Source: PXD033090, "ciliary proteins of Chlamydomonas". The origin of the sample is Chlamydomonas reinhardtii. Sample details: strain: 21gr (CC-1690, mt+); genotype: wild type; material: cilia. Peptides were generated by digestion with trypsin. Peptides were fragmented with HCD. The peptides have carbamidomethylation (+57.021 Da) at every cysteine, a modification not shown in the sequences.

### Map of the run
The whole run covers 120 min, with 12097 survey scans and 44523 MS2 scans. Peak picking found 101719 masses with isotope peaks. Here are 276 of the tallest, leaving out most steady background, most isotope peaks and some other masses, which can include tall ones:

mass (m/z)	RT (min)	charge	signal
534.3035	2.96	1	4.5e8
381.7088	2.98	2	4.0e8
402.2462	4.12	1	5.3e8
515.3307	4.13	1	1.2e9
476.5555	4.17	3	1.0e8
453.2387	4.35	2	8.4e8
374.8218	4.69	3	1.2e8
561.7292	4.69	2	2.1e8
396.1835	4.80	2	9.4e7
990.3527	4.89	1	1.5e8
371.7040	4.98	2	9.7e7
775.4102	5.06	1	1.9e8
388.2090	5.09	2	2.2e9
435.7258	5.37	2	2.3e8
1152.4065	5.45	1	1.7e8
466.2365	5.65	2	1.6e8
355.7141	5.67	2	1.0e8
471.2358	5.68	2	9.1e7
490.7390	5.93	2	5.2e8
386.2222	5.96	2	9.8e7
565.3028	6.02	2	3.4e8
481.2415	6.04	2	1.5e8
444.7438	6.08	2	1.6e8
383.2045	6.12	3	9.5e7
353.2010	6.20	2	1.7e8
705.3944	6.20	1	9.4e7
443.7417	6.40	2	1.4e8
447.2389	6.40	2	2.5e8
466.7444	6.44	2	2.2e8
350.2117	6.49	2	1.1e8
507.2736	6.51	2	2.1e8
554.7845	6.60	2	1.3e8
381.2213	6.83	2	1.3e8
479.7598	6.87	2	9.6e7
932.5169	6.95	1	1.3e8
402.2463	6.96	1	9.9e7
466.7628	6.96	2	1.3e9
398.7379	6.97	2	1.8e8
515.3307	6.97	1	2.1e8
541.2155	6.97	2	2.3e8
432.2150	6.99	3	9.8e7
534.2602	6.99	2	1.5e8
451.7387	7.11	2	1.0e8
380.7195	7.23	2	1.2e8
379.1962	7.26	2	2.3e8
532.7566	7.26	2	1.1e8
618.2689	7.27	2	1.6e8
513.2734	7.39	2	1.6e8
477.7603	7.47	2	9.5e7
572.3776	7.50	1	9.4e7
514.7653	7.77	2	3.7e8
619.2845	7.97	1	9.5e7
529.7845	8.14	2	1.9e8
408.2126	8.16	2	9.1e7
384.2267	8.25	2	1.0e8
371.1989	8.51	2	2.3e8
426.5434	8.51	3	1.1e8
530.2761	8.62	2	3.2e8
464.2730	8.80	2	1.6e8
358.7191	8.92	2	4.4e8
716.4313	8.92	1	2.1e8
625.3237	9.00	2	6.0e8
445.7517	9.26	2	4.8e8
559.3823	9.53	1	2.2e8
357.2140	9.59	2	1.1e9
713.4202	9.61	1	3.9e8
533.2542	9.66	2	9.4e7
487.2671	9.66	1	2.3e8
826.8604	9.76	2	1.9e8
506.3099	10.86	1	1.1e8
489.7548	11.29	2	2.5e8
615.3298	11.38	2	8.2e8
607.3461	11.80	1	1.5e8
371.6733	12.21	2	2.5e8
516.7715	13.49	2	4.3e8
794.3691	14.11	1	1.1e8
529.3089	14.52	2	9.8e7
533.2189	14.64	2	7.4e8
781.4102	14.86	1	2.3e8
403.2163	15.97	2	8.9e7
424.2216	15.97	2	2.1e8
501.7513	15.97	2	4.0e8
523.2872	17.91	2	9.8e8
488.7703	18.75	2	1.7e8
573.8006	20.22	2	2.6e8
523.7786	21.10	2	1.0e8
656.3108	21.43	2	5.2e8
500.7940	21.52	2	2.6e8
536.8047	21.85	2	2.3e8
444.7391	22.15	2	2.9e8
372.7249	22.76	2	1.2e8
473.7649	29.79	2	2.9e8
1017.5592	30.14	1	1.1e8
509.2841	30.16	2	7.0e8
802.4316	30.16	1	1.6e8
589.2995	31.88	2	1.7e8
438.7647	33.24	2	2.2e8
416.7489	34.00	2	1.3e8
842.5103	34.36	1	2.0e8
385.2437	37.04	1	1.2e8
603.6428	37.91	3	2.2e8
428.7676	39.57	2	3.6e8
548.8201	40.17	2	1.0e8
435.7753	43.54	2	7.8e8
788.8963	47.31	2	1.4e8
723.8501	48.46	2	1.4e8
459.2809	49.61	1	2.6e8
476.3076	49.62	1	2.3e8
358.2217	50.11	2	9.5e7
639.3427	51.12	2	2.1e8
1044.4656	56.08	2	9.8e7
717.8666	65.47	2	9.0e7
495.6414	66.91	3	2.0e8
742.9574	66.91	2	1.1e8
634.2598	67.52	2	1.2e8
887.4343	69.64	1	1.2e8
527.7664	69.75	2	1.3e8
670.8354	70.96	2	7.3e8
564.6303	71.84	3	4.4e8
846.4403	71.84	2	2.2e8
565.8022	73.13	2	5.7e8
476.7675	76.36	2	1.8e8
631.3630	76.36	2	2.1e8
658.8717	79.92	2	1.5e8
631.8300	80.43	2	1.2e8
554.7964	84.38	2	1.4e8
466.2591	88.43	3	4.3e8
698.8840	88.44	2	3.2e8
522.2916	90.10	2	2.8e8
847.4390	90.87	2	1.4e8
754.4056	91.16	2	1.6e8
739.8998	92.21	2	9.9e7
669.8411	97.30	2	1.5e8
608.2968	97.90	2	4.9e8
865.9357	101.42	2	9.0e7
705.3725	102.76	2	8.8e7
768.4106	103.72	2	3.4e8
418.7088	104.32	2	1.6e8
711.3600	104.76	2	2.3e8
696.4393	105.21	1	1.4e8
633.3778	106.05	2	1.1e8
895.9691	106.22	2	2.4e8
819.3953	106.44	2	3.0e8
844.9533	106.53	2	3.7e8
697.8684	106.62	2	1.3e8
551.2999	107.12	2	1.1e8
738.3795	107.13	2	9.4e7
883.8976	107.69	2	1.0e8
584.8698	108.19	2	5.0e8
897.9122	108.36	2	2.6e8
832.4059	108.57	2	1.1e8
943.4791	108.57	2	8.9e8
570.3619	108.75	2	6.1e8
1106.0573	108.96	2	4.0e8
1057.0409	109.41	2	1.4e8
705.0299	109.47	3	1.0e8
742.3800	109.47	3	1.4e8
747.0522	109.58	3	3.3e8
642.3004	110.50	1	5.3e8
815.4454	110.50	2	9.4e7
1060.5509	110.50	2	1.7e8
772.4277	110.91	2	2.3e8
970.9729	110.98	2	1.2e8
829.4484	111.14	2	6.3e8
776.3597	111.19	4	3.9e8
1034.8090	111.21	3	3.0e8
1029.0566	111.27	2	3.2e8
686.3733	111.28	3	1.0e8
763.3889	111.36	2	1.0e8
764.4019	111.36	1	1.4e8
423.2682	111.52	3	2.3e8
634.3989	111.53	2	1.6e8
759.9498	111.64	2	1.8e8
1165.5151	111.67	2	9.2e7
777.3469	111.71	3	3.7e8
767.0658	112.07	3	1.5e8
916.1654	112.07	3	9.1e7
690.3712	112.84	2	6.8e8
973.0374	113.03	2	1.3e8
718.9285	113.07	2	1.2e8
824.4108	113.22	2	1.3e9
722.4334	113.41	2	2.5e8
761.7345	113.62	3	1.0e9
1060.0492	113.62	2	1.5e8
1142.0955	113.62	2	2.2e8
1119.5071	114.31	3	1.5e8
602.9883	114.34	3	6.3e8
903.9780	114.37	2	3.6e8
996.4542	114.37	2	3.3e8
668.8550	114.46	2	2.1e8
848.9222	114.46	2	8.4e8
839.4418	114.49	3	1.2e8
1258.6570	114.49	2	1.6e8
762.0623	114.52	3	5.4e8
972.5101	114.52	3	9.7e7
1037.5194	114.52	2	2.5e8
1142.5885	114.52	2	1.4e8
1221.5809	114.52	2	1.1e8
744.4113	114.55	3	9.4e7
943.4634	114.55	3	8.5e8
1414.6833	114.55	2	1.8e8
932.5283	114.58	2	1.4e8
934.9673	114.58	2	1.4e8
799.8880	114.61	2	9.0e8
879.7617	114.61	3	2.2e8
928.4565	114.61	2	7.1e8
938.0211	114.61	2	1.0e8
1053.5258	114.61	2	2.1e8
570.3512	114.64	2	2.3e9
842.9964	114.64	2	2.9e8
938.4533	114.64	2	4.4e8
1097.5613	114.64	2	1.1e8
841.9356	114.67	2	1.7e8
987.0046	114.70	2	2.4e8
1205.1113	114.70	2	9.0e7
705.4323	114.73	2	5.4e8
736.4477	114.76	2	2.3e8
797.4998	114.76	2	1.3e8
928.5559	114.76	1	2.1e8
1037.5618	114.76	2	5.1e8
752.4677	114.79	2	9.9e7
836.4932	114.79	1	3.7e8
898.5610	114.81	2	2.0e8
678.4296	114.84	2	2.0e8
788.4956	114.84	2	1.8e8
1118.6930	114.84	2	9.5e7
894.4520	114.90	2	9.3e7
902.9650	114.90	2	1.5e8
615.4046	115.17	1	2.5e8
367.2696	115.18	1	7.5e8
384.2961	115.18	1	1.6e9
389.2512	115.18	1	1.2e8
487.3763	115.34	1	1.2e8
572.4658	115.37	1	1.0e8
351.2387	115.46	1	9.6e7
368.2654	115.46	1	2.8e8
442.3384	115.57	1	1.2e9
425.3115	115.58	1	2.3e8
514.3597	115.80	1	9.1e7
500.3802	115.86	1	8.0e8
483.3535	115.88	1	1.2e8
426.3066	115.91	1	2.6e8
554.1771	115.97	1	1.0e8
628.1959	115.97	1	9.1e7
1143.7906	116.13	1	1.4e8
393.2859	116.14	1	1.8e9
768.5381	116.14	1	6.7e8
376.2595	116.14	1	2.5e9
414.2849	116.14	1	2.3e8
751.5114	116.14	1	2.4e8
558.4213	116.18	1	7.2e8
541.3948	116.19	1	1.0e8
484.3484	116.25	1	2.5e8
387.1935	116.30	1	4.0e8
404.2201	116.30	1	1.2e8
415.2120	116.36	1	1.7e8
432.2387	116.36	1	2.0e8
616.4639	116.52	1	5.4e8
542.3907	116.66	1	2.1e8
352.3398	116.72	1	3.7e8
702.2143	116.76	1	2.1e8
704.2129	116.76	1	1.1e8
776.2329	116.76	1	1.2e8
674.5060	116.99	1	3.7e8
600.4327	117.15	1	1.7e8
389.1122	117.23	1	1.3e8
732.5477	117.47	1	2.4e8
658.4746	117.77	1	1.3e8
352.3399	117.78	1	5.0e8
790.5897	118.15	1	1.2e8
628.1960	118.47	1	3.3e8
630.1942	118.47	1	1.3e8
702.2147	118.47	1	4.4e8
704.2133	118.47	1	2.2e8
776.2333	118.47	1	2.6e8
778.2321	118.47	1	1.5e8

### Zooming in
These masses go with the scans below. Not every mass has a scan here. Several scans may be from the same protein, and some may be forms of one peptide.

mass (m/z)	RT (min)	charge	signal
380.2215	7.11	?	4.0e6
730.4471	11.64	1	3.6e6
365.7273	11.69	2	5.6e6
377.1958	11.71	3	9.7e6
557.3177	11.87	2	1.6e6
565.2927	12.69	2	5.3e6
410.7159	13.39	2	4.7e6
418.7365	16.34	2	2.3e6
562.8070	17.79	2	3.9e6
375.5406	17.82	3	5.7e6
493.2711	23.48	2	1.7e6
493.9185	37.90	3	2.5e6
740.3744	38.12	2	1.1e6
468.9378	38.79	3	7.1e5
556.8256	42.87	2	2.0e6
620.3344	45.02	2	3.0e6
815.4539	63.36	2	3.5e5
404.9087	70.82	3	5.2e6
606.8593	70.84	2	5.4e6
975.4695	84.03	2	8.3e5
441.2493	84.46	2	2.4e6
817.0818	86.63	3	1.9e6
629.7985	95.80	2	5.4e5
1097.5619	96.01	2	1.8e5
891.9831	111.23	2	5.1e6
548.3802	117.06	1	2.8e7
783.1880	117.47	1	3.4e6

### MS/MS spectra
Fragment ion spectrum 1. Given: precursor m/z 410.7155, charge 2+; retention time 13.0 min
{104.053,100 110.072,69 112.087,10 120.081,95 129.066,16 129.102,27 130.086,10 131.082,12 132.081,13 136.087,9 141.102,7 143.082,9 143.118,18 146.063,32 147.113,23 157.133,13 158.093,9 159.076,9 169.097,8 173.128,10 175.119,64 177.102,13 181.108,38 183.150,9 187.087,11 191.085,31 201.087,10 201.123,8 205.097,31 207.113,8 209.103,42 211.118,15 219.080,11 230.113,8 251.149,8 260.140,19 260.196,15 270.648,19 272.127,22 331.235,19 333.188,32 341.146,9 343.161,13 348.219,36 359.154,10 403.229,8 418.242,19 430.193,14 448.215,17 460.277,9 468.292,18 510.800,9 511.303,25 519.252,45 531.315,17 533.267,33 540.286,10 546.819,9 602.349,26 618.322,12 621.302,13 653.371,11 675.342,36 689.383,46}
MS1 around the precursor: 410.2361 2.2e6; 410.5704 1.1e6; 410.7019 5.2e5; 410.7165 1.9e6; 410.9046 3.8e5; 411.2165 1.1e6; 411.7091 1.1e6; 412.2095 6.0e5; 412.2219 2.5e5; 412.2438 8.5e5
First choice: MSAAEALK
Match probability: 99%
Annotated peaks: 147.113 y1 | 260.196 y2 | 331.235 y3 | 460.277 y4 | 531.315 y5 | 602.349 y6 | 689.383 y7 | 219.080 b2 | 129.102 y1-H2O | 130.086 y1-NH3 | 191.085 a2 | 230.113 SAA internal | 272.127 AAE internal | 343.161 AAEA internal | 359.154 SAAE internal | 104.053 immonium M

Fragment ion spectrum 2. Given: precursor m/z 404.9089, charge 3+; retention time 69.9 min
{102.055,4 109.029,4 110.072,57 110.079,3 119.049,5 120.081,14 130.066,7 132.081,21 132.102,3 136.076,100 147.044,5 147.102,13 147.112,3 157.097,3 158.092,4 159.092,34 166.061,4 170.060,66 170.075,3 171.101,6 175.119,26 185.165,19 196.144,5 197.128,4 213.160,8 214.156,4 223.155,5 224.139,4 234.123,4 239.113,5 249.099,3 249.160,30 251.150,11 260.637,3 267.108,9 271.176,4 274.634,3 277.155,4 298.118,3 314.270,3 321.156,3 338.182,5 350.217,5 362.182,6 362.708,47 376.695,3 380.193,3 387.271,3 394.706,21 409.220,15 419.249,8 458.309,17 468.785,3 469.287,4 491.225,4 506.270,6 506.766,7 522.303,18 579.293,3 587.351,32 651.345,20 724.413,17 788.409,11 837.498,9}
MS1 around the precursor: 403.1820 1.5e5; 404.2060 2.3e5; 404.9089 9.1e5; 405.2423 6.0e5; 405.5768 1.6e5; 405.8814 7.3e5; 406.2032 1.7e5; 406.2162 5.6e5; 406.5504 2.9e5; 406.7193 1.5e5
First choice: YIVLHEAVLR
Match probability: 99%
Annotated peaks: 175.119 y1 | 387.271 y3 | 458.309 y4 | 587.351 y5 | 724.413 y6 | 362.708 y6²⁺ | 837.498 y7 | 419.249 y7²⁺ | 468.785 y8²⁺ | 277.155 b2 | 158.092 y1-NH3 | 271.176 y2-NH3 | 249.160 a2 | 185.165 IV-CO internal | 213.160 IV internal | 223.155 LH-CO internal | 239.113 HE-CO internal | 249.099 HE-H2O internal | 251.150 LH internal | 267.108 HE internal | 350.217 VLH internal | 362.182 LHE-H2O internal | 380.193 LHE internal | 102.055 immonium E | 110.072 immonium H | 136.076 immonium Y
Likely interfering peptide: WQLHELAYR (3+), giving 338.182 y2 | 409.220 y3 | 522.303 y4 | 651.345 y5 | 788.409 y6

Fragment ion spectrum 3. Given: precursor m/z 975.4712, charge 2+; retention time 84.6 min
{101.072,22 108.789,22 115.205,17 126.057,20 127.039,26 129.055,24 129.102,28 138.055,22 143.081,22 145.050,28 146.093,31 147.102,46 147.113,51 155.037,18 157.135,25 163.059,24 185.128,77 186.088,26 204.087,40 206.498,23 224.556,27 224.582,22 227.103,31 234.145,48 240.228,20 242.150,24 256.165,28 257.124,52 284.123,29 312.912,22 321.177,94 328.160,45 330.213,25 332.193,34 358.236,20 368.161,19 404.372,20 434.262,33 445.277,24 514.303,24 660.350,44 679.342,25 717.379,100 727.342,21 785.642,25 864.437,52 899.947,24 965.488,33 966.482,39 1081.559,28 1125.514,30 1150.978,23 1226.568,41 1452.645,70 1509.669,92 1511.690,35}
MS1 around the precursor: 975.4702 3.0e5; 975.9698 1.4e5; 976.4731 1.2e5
First choice: IAAGQGPETCTFGPELSSK
Match probability: 99%
Annotated peaks: 147.113 y1 | 234.145 y2 | 321.177 y3 | 434.262 y4 | 660.350 y6 | 717.379 y7 | 864.437 y8 | 965.488 y9 | 1125.514 y10 | 1226.568 y11 | 1452.645 y13 | 1509.669 y14 | 185.128 b2 | 256.165 b3 | 129.102 y1-H2O | 157.135 a2 | 143.081 AA internal | 186.088 GQ internal | 227.103 PE internal | 257.124 AGQ internal | 284.123 GPE internal | 328.160 AAGQ internal | 101.072 immonium Q

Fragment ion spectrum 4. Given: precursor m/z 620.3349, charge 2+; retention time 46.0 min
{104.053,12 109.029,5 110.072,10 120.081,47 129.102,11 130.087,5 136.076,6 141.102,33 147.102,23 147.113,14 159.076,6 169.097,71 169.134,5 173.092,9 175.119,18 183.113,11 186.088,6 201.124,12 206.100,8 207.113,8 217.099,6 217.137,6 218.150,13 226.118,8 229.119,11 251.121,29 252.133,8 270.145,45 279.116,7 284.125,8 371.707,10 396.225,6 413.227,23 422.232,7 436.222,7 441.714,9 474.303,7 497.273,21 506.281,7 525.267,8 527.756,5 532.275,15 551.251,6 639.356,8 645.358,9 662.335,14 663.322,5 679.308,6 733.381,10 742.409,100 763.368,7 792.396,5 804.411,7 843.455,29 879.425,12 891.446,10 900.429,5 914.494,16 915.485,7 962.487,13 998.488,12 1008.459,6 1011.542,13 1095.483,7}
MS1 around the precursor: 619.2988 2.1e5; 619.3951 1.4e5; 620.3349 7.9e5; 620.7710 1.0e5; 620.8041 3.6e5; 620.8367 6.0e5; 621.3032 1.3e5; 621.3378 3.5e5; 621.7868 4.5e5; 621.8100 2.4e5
First choice: LDPATPLGQEAK
Match probability: 99%
Annotated peaks: 147.113 y1 | 218.150 y2 | 532.275 y5 | 645.358 y6 | 742.409 y7 | 371.707 y7²⁺ | 843.455 y8 | 422.232 y8²⁺ | 914.494 y9 | 1011.542 y10 | 506.281 y10²⁺ | 229.119 b2 | 129.102 y1-H2O | 130.087 y1-NH3 | 413.227 y8-H2O²⁺ | 497.273 y10-H2O²⁺ | 201.124 a2 | 252.133 PAT-H2O internal | 270.145 PAT internal | 284.125 DPA internal | 396.225 PLGQ internal | 525.267 PLGQE internal

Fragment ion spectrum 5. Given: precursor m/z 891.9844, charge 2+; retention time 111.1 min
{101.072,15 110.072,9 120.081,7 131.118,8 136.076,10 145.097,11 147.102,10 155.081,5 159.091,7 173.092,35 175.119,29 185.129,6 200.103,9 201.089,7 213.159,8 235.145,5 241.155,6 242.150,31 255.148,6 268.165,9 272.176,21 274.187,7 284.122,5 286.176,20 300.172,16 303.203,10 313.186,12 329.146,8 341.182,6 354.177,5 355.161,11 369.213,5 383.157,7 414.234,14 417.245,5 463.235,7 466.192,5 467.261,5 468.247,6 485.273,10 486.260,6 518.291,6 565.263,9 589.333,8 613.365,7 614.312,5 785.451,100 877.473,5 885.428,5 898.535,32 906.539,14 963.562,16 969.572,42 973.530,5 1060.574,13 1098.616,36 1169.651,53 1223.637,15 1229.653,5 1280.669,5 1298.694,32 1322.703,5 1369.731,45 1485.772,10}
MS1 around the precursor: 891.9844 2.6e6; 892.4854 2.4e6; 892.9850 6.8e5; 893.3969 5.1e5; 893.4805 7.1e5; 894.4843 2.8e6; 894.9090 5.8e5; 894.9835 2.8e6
First choice: TALQAEAEALPVATIER
Match probability: 99%
Annotated peaks: 175.119 y1 | 417.245 y3 | 518.291 y4 | 589.333 y5 | 785.451 y7 | 898.535 y8 | 969.572 y9 | 1098.616 y10 | 1169.651 y11 | 1298.694 y12 | 1369.731 y13 | 173.092 b2 | 286.176 b3 | 414.234 b4 | 485.273 b5 | 614.312 b6 | 885.428 b9 | 155.081 b2-H2O | 268.165 b3-H2O | 467.261 b5-H2O | 468.247 b5-NH3 | 145.097 a2 | 185.129 AL internal | 200.103 QA internal | 201.089 AE internal | 242.150 LQ internal | 313.186 ALQ internal | 329.146 QAE internal | 369.213 PVAT internal | 101.072 immonium Q
Likely interfering peptide: WIYVYSAQNTVVVSR (2+), giving 300.172 b2 | 463.235 b3 | 1060.574 y10 | 1223.637 y11 | 1322.703 y12 | 1485.772 y13

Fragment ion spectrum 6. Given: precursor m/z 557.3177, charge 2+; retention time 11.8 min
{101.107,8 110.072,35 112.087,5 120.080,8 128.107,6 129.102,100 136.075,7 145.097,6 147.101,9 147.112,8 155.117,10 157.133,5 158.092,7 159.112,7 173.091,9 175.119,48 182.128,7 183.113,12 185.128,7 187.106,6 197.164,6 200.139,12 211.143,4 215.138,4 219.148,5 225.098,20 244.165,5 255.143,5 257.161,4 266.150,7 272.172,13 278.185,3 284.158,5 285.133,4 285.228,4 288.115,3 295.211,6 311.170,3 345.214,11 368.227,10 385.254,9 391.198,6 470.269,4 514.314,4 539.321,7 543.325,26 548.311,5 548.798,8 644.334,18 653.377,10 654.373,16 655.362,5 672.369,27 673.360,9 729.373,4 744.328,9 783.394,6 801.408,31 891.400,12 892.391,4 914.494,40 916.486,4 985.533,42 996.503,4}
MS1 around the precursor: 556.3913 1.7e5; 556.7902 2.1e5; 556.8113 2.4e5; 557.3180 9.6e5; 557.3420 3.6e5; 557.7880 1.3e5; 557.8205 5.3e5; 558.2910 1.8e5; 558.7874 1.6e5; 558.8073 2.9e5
First choice: KALEEGTPLR
Match probability: 99%
Annotated peaks: 175.119 y1 | 385.254 y3 | 543.325 y5 | 672.369 y6 | 801.408 y7 | 914.494 y8 | 985.533 y9 | 200.139 b2 | 729.373 b7 | 470.269 b9²⁺ | 158.092 y1-NH3 | 368.227 y3-NH3 | 783.394 y7-H2O | 182.128 b2-H2O | 183.113 b2-NH3 | 295.211 b3-H2O | 101.107 a1 | 285.228 a3 | 548.311 p-H2O²⁺ | 548.798 p-NH3²⁺ | 157.133 AL-CO internal | 185.128 AL internal | 211.143 PL internal | 112.087 immonium R-NH3

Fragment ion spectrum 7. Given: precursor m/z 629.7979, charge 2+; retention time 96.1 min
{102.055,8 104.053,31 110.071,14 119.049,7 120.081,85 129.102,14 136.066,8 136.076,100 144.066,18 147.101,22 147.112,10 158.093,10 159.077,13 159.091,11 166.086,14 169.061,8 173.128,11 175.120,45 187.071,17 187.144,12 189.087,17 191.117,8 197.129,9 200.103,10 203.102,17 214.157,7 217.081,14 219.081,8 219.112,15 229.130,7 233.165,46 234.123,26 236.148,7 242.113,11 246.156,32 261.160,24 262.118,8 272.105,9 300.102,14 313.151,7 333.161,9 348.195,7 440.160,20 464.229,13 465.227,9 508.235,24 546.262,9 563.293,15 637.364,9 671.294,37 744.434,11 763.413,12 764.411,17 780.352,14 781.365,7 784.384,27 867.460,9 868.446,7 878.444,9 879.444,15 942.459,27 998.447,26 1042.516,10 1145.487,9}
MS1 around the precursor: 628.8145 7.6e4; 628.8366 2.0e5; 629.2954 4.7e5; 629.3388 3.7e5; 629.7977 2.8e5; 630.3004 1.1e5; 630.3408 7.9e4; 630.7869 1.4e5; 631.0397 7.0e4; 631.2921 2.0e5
First choice: IFSMSFGQDAR
Match probability: 99%
Annotated peaks: 175.120 y1 | 246.156 y2 | 546.262 y5 | 780.352 y7 | 998.447 y9 | 1145.487 y10 | 261.160 b2 | 348.195 b3 | 158.093 y1-NH3 | 229.130 y2-NH3 | 233.165 a2 | 104.053 immonium M | 120.081 immonium F

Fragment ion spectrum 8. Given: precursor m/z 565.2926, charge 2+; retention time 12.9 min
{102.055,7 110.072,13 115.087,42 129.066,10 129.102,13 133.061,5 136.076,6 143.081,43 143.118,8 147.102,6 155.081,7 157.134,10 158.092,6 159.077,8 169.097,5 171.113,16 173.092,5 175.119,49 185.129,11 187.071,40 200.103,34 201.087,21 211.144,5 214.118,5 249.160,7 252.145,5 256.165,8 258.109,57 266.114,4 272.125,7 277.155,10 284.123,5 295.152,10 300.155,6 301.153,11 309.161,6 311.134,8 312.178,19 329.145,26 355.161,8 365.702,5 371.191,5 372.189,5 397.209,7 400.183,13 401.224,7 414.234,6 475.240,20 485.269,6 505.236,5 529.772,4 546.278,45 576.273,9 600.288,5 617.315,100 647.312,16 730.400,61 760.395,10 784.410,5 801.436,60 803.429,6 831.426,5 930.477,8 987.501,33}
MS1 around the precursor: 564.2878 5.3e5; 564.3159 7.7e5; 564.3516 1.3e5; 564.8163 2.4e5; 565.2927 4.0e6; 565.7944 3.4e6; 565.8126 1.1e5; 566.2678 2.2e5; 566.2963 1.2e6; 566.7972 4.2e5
First choice: AAGEALAAYHR
Match probability: 99%
Annotated peaks: 175.119 y1 | 312.178 y2 | 475.240 y3 | 546.278 y4 | 617.315 y5 | 309.161 y5²⁺ | 730.400 y6 | 365.702 y6²⁺ | 801.436 y7 | 401.224 y7²⁺ | 930.477 y8 | 987.501 y9 | 529.772 y10²⁺ | 143.081 b2 | 200.103 b3 | 329.145 b4 | 400.183 b5 | 158.092 y1-NH3 | 295.152 y2-NH3 | 600.288 y5-NH3 | 784.410 y7-NH3 | 311.134 b4-H2O | 115.087 a2 | 301.153 a4 | 372.189 a5 | 129.066 AG internal | 157.134 AL-CO internal | 159.077 GE-CO internal | 173.092 EA-CO internal | 185.129 AL internal | 187.071 GE internal | 201.087 EA internal | 256.165 ALA internal | 258.109 AGE internal | 371.191 GEAL internal | 102.055 immonium E | 110.072 immonium H | 136.076 immonium Y

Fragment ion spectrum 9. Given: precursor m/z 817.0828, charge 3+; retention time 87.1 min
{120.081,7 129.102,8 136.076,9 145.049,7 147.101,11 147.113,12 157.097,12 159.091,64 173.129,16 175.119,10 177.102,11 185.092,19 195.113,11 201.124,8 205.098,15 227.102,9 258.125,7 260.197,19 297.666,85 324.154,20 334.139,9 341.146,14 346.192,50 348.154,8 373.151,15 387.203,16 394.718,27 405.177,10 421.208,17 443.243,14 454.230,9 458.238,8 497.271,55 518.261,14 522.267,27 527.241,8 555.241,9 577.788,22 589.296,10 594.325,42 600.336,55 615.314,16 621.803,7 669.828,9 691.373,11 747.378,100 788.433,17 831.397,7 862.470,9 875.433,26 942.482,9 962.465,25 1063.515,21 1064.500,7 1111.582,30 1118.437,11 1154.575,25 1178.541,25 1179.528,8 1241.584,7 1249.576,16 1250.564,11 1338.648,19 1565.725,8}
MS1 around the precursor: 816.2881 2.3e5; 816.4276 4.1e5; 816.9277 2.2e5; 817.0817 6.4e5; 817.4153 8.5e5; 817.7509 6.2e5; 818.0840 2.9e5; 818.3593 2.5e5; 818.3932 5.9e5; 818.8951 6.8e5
First choice: KPEAAPPPPPEPSPDDNLPQDIK
Match probability: 99%
Annotated peaks: 147.113 y1 | 260.197 y2 | 600.336 y5 | 942.482 y8 | 1154.575 y10 | 577.788 y10²⁺ | 1241.584 y11 | 1338.648 y12 | 669.828 y12²⁺ | 831.397 y15²⁺ | 497.271 b5 | 594.325 b6 | 297.666 b6²⁺ | 691.373 b7 | 346.192 b7²⁺ | 788.433 b8 | 394.718 b8²⁺ | 443.243 b9²⁺ | 1111.582 b11 | 129.102 y1-H2O | 157.097 PS-CO internal | 185.092 PS internal | 195.113 PP internal | 227.102 PE internal | 324.154 PPE internal | 341.146 PQD internal | 421.208 PPPE internal | 454.230 LPQD internal | 518.261 PPPPE internal | 555.241 PDDNL internal | 615.314 PPPPPE internal

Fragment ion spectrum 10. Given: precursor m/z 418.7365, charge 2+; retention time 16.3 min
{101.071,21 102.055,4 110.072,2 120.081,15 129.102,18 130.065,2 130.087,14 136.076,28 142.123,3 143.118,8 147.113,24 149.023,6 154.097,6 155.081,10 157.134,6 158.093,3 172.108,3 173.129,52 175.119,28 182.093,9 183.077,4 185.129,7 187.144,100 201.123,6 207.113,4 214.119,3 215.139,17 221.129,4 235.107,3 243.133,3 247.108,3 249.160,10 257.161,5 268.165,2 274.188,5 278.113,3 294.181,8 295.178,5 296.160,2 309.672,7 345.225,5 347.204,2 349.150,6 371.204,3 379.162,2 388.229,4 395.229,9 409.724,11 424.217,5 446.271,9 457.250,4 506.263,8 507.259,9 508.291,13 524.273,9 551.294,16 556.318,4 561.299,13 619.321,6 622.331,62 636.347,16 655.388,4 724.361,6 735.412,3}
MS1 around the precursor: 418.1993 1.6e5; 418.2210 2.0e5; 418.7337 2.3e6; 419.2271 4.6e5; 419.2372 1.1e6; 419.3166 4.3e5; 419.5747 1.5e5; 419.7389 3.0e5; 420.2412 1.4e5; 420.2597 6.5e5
First choice: TLAYNVR
Match probability: 99%
Annotated peaks: 175.119 y1 | 274.188 y2 | 388.229 y3 | 551.294 y4 | 622.331 y5 | 735.412 y6 | 215.139 b2 | 158.093 y1-NH3 | 257.161 y2-NH3 | 371.204 y3-NH3 | 268.165 b3-H2O | 187.144 a2 | 157.134 LA-CO internal | 185.129 LA internal | 207.113 AY-CO internal | 214.119 NV internal | 235.107 AY internal | 278.113 YN internal | 349.150 AYN internal | 136.076 immonium Y
Likely interfering peptide: LYDVATR (2+), giving 347.204 y3 | 446.271 y4 | 561.299 y5 | 724.361 y6

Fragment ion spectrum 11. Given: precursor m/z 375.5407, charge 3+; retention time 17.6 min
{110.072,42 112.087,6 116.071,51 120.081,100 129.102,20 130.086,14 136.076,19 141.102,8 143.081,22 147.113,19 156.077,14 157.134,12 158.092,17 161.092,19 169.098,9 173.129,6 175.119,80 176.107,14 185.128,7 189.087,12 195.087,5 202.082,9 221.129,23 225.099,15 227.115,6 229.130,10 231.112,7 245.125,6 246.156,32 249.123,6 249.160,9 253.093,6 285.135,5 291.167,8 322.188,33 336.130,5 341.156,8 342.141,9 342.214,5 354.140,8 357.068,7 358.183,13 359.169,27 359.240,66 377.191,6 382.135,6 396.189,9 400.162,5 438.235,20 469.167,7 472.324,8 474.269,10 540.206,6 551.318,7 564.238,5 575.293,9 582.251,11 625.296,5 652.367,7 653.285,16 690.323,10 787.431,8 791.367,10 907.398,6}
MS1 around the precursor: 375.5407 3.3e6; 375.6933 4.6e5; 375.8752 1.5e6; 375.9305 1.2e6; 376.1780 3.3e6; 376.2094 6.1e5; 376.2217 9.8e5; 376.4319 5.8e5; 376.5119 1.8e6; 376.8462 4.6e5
First choice: LSHEDAILAR
Match probability: 99%
Annotated peaks: 175.119 y1 | 246.156 y2 | 359.240 y3 | 472.324 y4 | 787.431 y7 | 582.251 b5 | 653.285 b6 | 158.092 y1-NH3 | 229.130 y2-NH3 | 342.214 y3-NH3 | 564.238 b5-H2O | 173.129 a2 | 625.296 a6 | 336.130 SHE-H2O internal | 354.140 SHE internal | 382.135 HED internal | 469.167 SHED internal | 110.072 immonium H | 112.087 immonium R-NH3
Likely interfering peptide: STFTDHFGSK (3+), giving 147.113 y1 | 189.087 b2 | 291.167 y3 | 438.235 y4 | 575.293 y5 | 690.323 y6 | 791.367 y7

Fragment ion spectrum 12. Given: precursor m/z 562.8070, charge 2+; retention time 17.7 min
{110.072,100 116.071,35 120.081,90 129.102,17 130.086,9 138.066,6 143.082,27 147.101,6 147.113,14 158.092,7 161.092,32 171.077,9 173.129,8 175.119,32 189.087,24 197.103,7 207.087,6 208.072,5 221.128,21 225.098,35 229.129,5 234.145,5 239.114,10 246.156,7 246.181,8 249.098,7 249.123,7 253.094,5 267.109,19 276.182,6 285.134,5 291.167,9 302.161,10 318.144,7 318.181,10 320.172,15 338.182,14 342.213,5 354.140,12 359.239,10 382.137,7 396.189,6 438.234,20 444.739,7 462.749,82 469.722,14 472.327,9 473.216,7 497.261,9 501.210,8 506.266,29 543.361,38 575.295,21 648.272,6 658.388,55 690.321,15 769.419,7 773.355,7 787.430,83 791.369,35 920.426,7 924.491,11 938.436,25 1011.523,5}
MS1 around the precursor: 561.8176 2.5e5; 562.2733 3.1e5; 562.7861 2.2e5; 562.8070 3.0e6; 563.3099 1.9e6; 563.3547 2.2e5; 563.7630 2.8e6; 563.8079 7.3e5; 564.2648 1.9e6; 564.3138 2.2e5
Same neutral mass as scan 11, in a different charge state and at about the same time. Recurring here: scan 11's y1, y2, y3, y4 and y7.
First choice: LSHEDAILAR
Match probability: 99%
Annotated peaks: 175.119 y1 | 246.156 y2 | 359.239 y3 | 472.327 y4 | 543.361 y5 | 658.388 y6 | 787.430 y7 | 924.491 y8 | 462.749 y8²⁺ | 1011.523 y9 | 506.266 y9²⁺ | 338.182 b3 | 158.092 y1-NH3 | 229.129 y2-NH3 | 342.213 y3-NH3 | 769.419 y7-H2O | 497.261 y9-H2O²⁺ | 320.172 b3-H2O | 318.144 b6-H2O²⁺ | 173.129 a2 | 197.103 SH-CO internal | 207.087 SH-H2O internal | 225.098 SH internal | 239.114 HE-CO internal | 249.098 HE-H2O internal | 267.109 HE internal | 354.140 SHE internal | 382.137 HED internal | 110.072 immonium H
Likely interfering peptide: STFTDHFGSK (2+), giving 147.113 y1 | 189.087 b2 | 234.145 y2 | 291.167 y3 | 438.234 y4 | 575.295 y5 | 690.321 y6 | 791.369 y7 | 938.436 y8

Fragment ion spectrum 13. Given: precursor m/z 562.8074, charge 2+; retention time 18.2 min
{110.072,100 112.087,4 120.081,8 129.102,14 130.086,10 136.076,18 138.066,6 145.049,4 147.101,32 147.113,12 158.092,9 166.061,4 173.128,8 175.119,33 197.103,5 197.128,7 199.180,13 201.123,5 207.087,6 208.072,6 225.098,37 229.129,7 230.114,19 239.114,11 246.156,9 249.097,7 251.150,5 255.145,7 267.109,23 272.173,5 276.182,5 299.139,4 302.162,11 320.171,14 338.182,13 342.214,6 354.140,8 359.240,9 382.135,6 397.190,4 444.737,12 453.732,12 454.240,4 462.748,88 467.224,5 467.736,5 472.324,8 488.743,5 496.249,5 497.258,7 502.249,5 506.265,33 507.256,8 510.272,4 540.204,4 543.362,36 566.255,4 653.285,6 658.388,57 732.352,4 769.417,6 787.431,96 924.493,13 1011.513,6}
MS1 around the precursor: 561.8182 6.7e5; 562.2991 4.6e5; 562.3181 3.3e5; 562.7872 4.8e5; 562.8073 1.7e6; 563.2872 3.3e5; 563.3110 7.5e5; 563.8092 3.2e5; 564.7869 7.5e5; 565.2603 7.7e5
Same neutral mass as scan 11, at another charge. The peaks in common include scan 11's b6, y1, y2, y3, y4 and y7.
First choice: LSHEDAILAR
Match probability: 99%
Annotated peaks: 175.119 y1 | 246.156 y2 | 359.240 y3 | 472.324 y4 | 543.362 y5 | 658.388 y6 | 787.431 y7 | 924.493 y8 | 462.748 y8²⁺ | 1011.513 y9 | 506.265 y9²⁺ | 201.123 b2 | 338.182 b3 | 467.224 b4 | 653.285 b6 | 158.092 y1-NH3 | 229.129 y2-NH3 | 342.214 y3-NH3 | 769.417 y7-H2O | 454.240 y8-NH3²⁺ | 497.258 y9-H2O²⁺ | 320.171 b3-H2O | 173.128 a2 | 197.103 SH-CO internal | 207.087 SH-H2O internal | 225.098 SH internal | 239.114 HE-CO internal | 249.097 HE-H2O internal | 267.109 HE internal | 354.140 SHE internal | 382.135 HED internal | 110.072 immonium H | 112.087 immonium R-NH3

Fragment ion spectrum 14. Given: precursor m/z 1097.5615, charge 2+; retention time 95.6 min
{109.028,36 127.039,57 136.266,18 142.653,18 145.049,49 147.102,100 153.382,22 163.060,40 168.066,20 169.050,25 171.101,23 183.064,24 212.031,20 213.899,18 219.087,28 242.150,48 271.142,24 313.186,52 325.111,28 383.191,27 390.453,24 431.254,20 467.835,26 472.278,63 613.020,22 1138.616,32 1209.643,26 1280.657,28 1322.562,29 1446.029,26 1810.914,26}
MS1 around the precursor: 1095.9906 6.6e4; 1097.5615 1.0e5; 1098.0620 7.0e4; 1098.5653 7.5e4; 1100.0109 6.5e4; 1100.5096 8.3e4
First choice: LQAAQDDATAAAAGLTAAHEAVK
Match probability: 60%
Annotated peaks: 1138.616 y12 | 1209.643 y13 | 1810.914 y19 | 242.150 b2 | 313.186 b3

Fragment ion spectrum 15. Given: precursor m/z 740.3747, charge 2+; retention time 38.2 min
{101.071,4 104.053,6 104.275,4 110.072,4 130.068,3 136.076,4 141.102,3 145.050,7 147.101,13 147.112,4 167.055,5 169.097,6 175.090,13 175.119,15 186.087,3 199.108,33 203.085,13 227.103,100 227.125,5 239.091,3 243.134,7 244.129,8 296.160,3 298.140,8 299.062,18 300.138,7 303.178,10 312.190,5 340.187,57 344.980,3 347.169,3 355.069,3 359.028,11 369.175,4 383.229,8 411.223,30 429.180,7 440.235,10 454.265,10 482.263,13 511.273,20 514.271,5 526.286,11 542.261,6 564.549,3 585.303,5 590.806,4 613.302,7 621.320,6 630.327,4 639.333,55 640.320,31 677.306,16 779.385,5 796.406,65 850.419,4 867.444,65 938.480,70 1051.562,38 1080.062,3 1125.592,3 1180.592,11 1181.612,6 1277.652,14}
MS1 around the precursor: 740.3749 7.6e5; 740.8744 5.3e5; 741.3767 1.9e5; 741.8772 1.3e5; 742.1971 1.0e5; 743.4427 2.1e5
First choice: MAPELAAGVEAHQR
Match probability: 99%
Annotated peaks: 175.119 y1 | 303.178 y2 | 440.235 y3 | 511.273 y4 | 640.320 y5 | 796.406 y7 | 867.444 y8 | 938.480 y9 | 1051.562 y10 | 526.286 y10²⁺ | 590.806 y11²⁺ | 1277.652 y12 | 639.333 y12²⁺ | 203.085 b2 | 300.138 b3 | 429.180 b4 | 542.261 b5 | 613.302 b6 | 779.385 y7-NH3 | 850.419 y8-NH3 | 630.327 y12-H2O²⁺ | 175.090 a2 | 514.271 a5 | 585.303 a6 | 141.102 AP-CO internal | 169.097 AP internal | 199.108 PE-CO internal | 227.103 PE internal | 243.134 EL internal | 298.140 APE internal | 340.187 PEL internal | 411.223 APEL internal | 482.263 PELAA internal | 101.071 immonium Q | 104.053 immonium M | 110.072 immonium H

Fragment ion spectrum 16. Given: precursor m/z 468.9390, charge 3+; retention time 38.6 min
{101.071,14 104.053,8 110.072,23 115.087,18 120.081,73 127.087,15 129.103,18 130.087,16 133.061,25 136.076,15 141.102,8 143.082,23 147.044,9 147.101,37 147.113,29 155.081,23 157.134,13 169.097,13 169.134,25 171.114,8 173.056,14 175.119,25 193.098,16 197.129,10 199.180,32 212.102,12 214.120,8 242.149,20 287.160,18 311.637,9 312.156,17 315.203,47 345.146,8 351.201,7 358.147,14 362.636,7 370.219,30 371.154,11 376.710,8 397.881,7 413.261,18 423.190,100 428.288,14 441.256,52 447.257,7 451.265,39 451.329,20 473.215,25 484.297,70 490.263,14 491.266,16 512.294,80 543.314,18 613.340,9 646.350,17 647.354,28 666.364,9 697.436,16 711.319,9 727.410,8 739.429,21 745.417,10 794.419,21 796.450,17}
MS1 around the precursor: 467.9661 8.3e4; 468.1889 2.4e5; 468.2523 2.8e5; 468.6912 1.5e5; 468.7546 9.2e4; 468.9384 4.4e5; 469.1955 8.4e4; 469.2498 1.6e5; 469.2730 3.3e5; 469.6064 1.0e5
First choice: RAAAAAPGPVDLPAK
Match probability: 99%
Annotated peaks: 147.113 y1 | 315.203 y3 | 428.288 y4 | 543.314 y5 | 739.429 y7 | 796.450 y8 | 447.257 y9²⁺ | 370.219 b4 | 441.256 b5 | 512.294 b6 | 666.364 b8 | 129.103 y1-H2O | 130.087 y1-NH3 | 745.417 b9-H2O | 413.261 a5 | 484.297 a6 | 214.120 AAA internal | 312.156 PVD internal | 351.201 PGPV internal

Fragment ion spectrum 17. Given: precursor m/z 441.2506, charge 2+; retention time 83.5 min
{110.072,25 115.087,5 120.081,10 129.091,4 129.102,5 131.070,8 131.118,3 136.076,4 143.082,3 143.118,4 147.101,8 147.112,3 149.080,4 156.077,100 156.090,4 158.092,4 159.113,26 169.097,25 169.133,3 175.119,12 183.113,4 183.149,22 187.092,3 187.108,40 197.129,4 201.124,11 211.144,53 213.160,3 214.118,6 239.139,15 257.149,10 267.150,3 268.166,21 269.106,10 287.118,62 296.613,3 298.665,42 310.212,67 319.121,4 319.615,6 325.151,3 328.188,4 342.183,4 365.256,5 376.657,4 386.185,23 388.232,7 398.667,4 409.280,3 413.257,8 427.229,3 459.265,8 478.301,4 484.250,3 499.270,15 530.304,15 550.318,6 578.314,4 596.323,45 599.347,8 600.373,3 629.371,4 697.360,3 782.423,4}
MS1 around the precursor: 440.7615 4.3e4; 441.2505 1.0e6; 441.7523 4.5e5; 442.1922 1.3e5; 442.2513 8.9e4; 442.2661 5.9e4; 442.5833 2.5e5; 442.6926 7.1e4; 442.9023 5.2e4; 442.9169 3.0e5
First choice: VSVPLVMH
Match probability: 99%
Annotated peaks: 156.077 y1 | 287.118 y2 | 386.185 y3 | 499.270 y4 | 596.323 y5 | 298.665 y5²⁺ | 782.423 y7 | 187.108 b2 | 269.106 y2-H2O | 169.097 b2-H2O | 268.166 b3-H2O | 478.301 b5-H2O | 159.113 a2 | 169.133 VP-CO internal | 183.149 PL-CO internal | 197.129 VP internal | 211.144 PL internal | 213.160 LV internal | 310.212 VPL internal | 409.280 VPLV internal | 110.072 immonium H

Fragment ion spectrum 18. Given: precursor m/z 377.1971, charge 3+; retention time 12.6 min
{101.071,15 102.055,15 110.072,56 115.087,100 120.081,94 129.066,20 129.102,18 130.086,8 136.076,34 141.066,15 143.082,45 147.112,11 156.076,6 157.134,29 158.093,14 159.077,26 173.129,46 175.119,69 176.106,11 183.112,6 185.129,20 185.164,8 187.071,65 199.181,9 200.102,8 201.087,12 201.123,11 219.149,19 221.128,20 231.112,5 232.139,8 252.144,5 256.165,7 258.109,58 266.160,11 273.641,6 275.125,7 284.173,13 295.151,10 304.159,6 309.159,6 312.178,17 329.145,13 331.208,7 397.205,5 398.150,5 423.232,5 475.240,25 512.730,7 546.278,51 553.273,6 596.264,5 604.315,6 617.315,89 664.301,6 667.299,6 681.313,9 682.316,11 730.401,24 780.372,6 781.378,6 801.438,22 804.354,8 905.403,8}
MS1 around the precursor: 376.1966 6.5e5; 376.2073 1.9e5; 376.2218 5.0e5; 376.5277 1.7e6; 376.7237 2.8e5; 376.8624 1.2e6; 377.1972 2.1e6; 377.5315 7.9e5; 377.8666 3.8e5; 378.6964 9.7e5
The same neutral mass as scan 8, at another charge and at about the same time. The peaks in common include that scan's y1, y2, y3, y4, y5, y5²⁺, y6 and y7.
First choice: AAGEALAAYHR
Match probability: 99%
Annotated peaks: 175.119 y1 | 312.178 y2 | 475.240 y3 | 546.278 y4 | 273.641 y4²⁺ | 617.315 y5 | 309.159 y5²⁺ | 730.401 y6 | 801.438 y7 | 143.082 b2 | 200.102 b3 | 329.145 b4 | 158.093 y1-NH3 | 295.151 y2-NH3 | 115.087 a2 | 101.071 AG-CO internal | 129.066 AG internal | 157.134 AL-CO internal | 159.077 GE-CO internal | 185.129 AL internal | 187.071 GE internal | 201.087 EA internal | 256.165 ALA internal | 258.109 AGE internal | 102.055 immonium E | 110.072 immonium H | 136.076 immonium Y

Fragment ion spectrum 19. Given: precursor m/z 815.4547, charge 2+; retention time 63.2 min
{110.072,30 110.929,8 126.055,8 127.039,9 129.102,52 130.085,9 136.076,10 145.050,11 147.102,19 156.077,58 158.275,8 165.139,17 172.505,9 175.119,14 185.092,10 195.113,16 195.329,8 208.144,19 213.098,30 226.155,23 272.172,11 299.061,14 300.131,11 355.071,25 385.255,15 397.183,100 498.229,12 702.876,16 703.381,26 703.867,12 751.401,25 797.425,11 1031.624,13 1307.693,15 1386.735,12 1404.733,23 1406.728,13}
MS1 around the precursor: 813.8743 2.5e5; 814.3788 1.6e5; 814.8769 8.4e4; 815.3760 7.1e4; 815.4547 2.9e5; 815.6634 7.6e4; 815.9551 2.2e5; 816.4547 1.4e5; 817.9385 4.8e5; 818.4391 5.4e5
First choice: KPPPVTALQVTTPSGH
Match probability: 99%
Annotated peaks: 156.077 y1 | 213.098 y2 | 300.131 y3 | 397.183 y4 | 498.229 y5 | 1307.693 y13 | 702.876 y14²⁺ | 751.401 y15²⁺ | 226.155 b2 | 1031.624 b10 | 1386.735 y14-H2O | 208.144 b2-H2O | 185.092 PS internal | 195.113 PP internal | 110.072 immonium H | 703.381 y14²⁺ isotope

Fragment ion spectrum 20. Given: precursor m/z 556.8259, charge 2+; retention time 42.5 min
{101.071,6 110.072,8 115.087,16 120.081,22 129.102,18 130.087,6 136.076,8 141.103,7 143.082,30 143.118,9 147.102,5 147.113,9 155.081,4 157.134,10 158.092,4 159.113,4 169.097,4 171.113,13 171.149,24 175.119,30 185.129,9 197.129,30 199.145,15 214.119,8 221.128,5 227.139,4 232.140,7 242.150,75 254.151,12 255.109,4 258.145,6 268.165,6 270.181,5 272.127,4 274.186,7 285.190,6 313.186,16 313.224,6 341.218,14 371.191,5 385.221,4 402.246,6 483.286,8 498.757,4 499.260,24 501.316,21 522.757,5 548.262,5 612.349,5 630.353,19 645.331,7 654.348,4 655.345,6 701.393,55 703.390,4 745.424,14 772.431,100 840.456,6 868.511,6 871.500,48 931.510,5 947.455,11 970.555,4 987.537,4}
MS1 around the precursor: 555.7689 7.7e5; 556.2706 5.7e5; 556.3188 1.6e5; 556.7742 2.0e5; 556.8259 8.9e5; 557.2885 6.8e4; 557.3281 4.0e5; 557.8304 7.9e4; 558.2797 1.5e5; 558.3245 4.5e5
First choice: AAVVAAEVQVR
Match probability: 99%
Annotated peaks: 175.119 y1 | 274.186 y2 | 402.246 y3 | 501.316 y4 | 630.353 y5 | 701.393 y6 | 772.431 y7 | 871.500 y8 | 143.082 b2 | 242.150 b3 | 341.218 b4 | 158.092 y1-NH3 | 385.221 y3-NH3 | 612.349 y5-H2O | 115.087 a2 | 313.224 a4 | 143.118 AV-CO internal | 171.113 AV internal | 171.149 VV-CO internal | 199.145 VV internal | 270.181 AVV internal | 371.191 VAAE internal | 101.071 immonium Q

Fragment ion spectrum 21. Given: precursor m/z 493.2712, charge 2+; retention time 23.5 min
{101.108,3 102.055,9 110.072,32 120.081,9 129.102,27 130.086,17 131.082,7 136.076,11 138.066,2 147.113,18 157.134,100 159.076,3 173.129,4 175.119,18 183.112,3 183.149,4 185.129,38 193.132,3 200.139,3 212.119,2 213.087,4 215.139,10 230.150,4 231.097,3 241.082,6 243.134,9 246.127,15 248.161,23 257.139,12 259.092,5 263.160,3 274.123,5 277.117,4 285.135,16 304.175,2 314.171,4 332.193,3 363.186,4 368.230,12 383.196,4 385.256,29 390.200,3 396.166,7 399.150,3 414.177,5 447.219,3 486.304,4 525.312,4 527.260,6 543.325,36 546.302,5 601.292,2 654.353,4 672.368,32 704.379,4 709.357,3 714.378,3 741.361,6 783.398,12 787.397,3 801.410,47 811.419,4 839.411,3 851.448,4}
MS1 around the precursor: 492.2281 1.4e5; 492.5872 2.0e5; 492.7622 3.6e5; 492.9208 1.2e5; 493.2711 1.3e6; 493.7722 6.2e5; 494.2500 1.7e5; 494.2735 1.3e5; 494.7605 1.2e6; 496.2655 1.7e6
Compared with scan 6, this peptide measures about 128.09 Da lighter. The peaks in common include that scan's y1, y3, y5, y6 and y7.
First choice: ALEEGTPLR
Match probability: 99%
Annotated peaks: 175.119 y1 | 385.256 y3 | 486.304 y4 | 543.325 y5 | 672.368 y6 | 801.410 y7 | 185.129 b2 | 314.171 b3 | 811.419 b8 | 368.230 y3-NH3 | 525.312 y5-H2O | 263.160 y5-H2O²⁺ | 654.353 y6-H2O | 783.398 y7-H2O | 157.134 a2 | 131.082 GT-CO internal | 159.076 GT internal | 215.139 LE-CO internal | 231.097 EE-CO internal | 241.082 EE-H2O internal | 243.134 LE internal | 259.092 EE internal | 102.055 immonium E

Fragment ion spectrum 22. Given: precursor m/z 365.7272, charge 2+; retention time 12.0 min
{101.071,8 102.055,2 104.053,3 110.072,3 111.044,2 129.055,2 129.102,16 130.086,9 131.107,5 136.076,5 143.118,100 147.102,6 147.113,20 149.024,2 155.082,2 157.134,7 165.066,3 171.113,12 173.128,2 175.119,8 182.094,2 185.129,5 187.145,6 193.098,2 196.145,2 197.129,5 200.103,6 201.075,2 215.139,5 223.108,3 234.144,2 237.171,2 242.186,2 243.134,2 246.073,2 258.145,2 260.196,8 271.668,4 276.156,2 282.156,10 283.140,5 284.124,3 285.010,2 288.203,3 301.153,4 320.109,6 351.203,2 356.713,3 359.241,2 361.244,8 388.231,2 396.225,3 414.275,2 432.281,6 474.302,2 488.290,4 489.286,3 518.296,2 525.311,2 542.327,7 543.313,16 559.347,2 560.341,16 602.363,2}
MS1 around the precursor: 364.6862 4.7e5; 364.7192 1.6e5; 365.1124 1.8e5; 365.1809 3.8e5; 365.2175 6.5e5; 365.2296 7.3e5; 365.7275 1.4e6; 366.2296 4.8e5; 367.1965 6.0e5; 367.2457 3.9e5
First choice: GIQATLK
Match probability: 90%
Annotated peaks: 147.113 y1 | 260.196 y2 | 361.244 y3 | 432.281 y4 | 560.341 y5 | 171.113 b2 | 129.102 y1-H2O | 130.086 y1-NH3 | 242.186 y2-H2O | 414.275 y4-H2O | 542.327 y5-H2O | 543.313 y5-NH3 | 271.668 y5-H2O²⁺ | 143.118 a2 | 187.145 TL-CO internal | 197.129 TL-H2O internal | 200.103 QA internal | 215.139 TL internal | 283.140 QAT-H2O internal | 301.153 QAT internal | 101.071 immonium Q

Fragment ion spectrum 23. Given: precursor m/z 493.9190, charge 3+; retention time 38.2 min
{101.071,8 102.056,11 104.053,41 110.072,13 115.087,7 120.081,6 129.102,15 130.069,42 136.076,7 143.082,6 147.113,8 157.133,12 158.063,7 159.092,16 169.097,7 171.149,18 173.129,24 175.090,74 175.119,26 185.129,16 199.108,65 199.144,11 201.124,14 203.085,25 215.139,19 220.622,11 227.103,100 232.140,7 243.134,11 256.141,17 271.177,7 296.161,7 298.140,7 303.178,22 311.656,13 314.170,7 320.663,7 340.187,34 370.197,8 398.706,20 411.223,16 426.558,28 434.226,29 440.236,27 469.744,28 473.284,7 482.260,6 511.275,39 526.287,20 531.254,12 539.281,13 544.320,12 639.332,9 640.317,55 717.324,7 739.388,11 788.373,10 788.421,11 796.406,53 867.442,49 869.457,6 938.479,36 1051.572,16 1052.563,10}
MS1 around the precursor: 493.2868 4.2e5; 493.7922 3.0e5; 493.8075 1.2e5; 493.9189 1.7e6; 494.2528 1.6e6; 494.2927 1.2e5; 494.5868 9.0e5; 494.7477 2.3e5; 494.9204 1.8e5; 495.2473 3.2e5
The same neutral mass as scan 15, in a different charge state and at about the same time. The peaks in common include that scan's y4, y5, y7, y8, y9, y10, y10²⁺ and y12²⁺.
First choice: MAPELAAGVEAHQR
Match probability: 99%
Annotated peaks: 175.119 y1 | 303.178 y2 | 440.236 y3 | 220.622 y3²⁺ | 511.275 y4 | 256.141 y4²⁺ | 640.317 y5 | 320.663 y5²⁺ | 739.388 y6 | 370.197 y6²⁺ | 796.406 y7 | 398.706 y7²⁺ | 867.442 y8 | 434.226 y8²⁺ | 938.479 y9 | 469.744 y9²⁺ | 1051.572 y10 | 526.287 y10²⁺ | 639.332 y12²⁺ | 426.558 y12³⁺ | 203.085 b2 | 311.656 y5-H2O²⁺ | 175.090 a2 | 115.087 AA-CO internal | 143.082 AA internal | 157.133 LA-CO internal | 169.097 AP internal | 185.129 LA internal | 199.108 PE-CO internal | 215.139 EL-CO internal | 227.103 PE internal | 243.134 EL internal | 296.161 ELA-H2O internal | 298.140 APE internal | 314.170 ELA internal | 340.187 PEL internal | 411.223 APEL internal | 482.260 PELAA internal | 539.281 PELAAG internal | 101.071 immonium Q | 102.056 immonium E | 104.053 immonium M | 110.072 immonium H

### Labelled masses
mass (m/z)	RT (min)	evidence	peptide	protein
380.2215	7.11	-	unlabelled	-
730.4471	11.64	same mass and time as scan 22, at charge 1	GIQATLK	PF6 protein (Q9ATK5)
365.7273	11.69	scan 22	GIQATLK	PF6 protein (Q9ATK5)
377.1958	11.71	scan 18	AAGEALAAYHR	PF6 protein (Q9ATK5)
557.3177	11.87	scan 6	KALEEGTPLR	PF6 protein (Q9ATK5)
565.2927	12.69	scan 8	AAGEALAAYHR	PF6 protein (Q9ATK5)
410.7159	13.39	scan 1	MSAAEALK	PF6 protein (Q9ATK5)
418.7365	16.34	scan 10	TLAYNVR	PF6 protein (Q9ATK5)
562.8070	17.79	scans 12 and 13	LSHEDAILAR	PF6 protein (Q9ATK5)
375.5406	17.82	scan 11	LSHEDAILAR	PF6 protein (Q9ATK5)
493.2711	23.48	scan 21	ALEEGTPLR	PF6 protein (Q9ATK5)
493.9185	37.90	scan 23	MAPELAAGVEAHQR	PF6 protein (Q9ATK5)
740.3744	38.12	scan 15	MAPELAAGVEAHQR	PF6 protein (Q9ATK5)
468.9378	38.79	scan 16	RAAAAAPGPVDLPAK	PF6 protein (Q9ATK5)
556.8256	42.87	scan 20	AAVVAAEVQVR	PF6 protein (Q9ATK5)
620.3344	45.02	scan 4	LDPATPLGQEAK	PF6 protein (Q9ATK5)
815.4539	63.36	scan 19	KPPPVTALQVTTPSGH	PF6 protein (Q9ATK5)
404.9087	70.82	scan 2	YIVLHEAVLR	PF6 protein (Q9ATK5)
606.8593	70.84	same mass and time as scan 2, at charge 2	YIVLHEAVLR	PF6 protein (Q9ATK5)
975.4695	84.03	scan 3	IAAGQGPETCTFGPELSSK	PF6 protein (Q9ATK5)
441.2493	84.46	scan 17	VSVPLVMH	PF6 protein (Q9ATK5)
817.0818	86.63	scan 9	KPEAAPPPPPEPSPDDNLPQDIK	PF6 protein (Q9ATK5)
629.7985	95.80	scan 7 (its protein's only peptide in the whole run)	IFSMSFGQDAR	VLE (rests on one peptide)
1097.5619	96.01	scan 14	LQAAQDDATAAAAGLTAAHEAVK (uncertain)	PF6 protein (Q9ATK5), if the peptide is right
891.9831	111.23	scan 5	TALQAEAEALPVATIER	PF6 protein (Q9ATK5)
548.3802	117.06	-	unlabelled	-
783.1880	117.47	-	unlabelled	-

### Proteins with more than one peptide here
- Scans 1, 2, 3, 4, 5, 6, 8, 9, 10, 11, 12, 13, 15, 16, 17, 18, 19, 20, 21, 22 and 23: 17 peptides of PF6 protein (CHLRE_10g434400v5, Q9ATK5). These scans cover residues 7-29, 57-63, 70-91, 98-116, 164-174, 224-234, 271-280, 411-417, 527-534, 731-747, 764-773, 838-852, 856-869, 1025-1032 and 1066-1081 of its 2301 residues. Scan 14 may belong here too.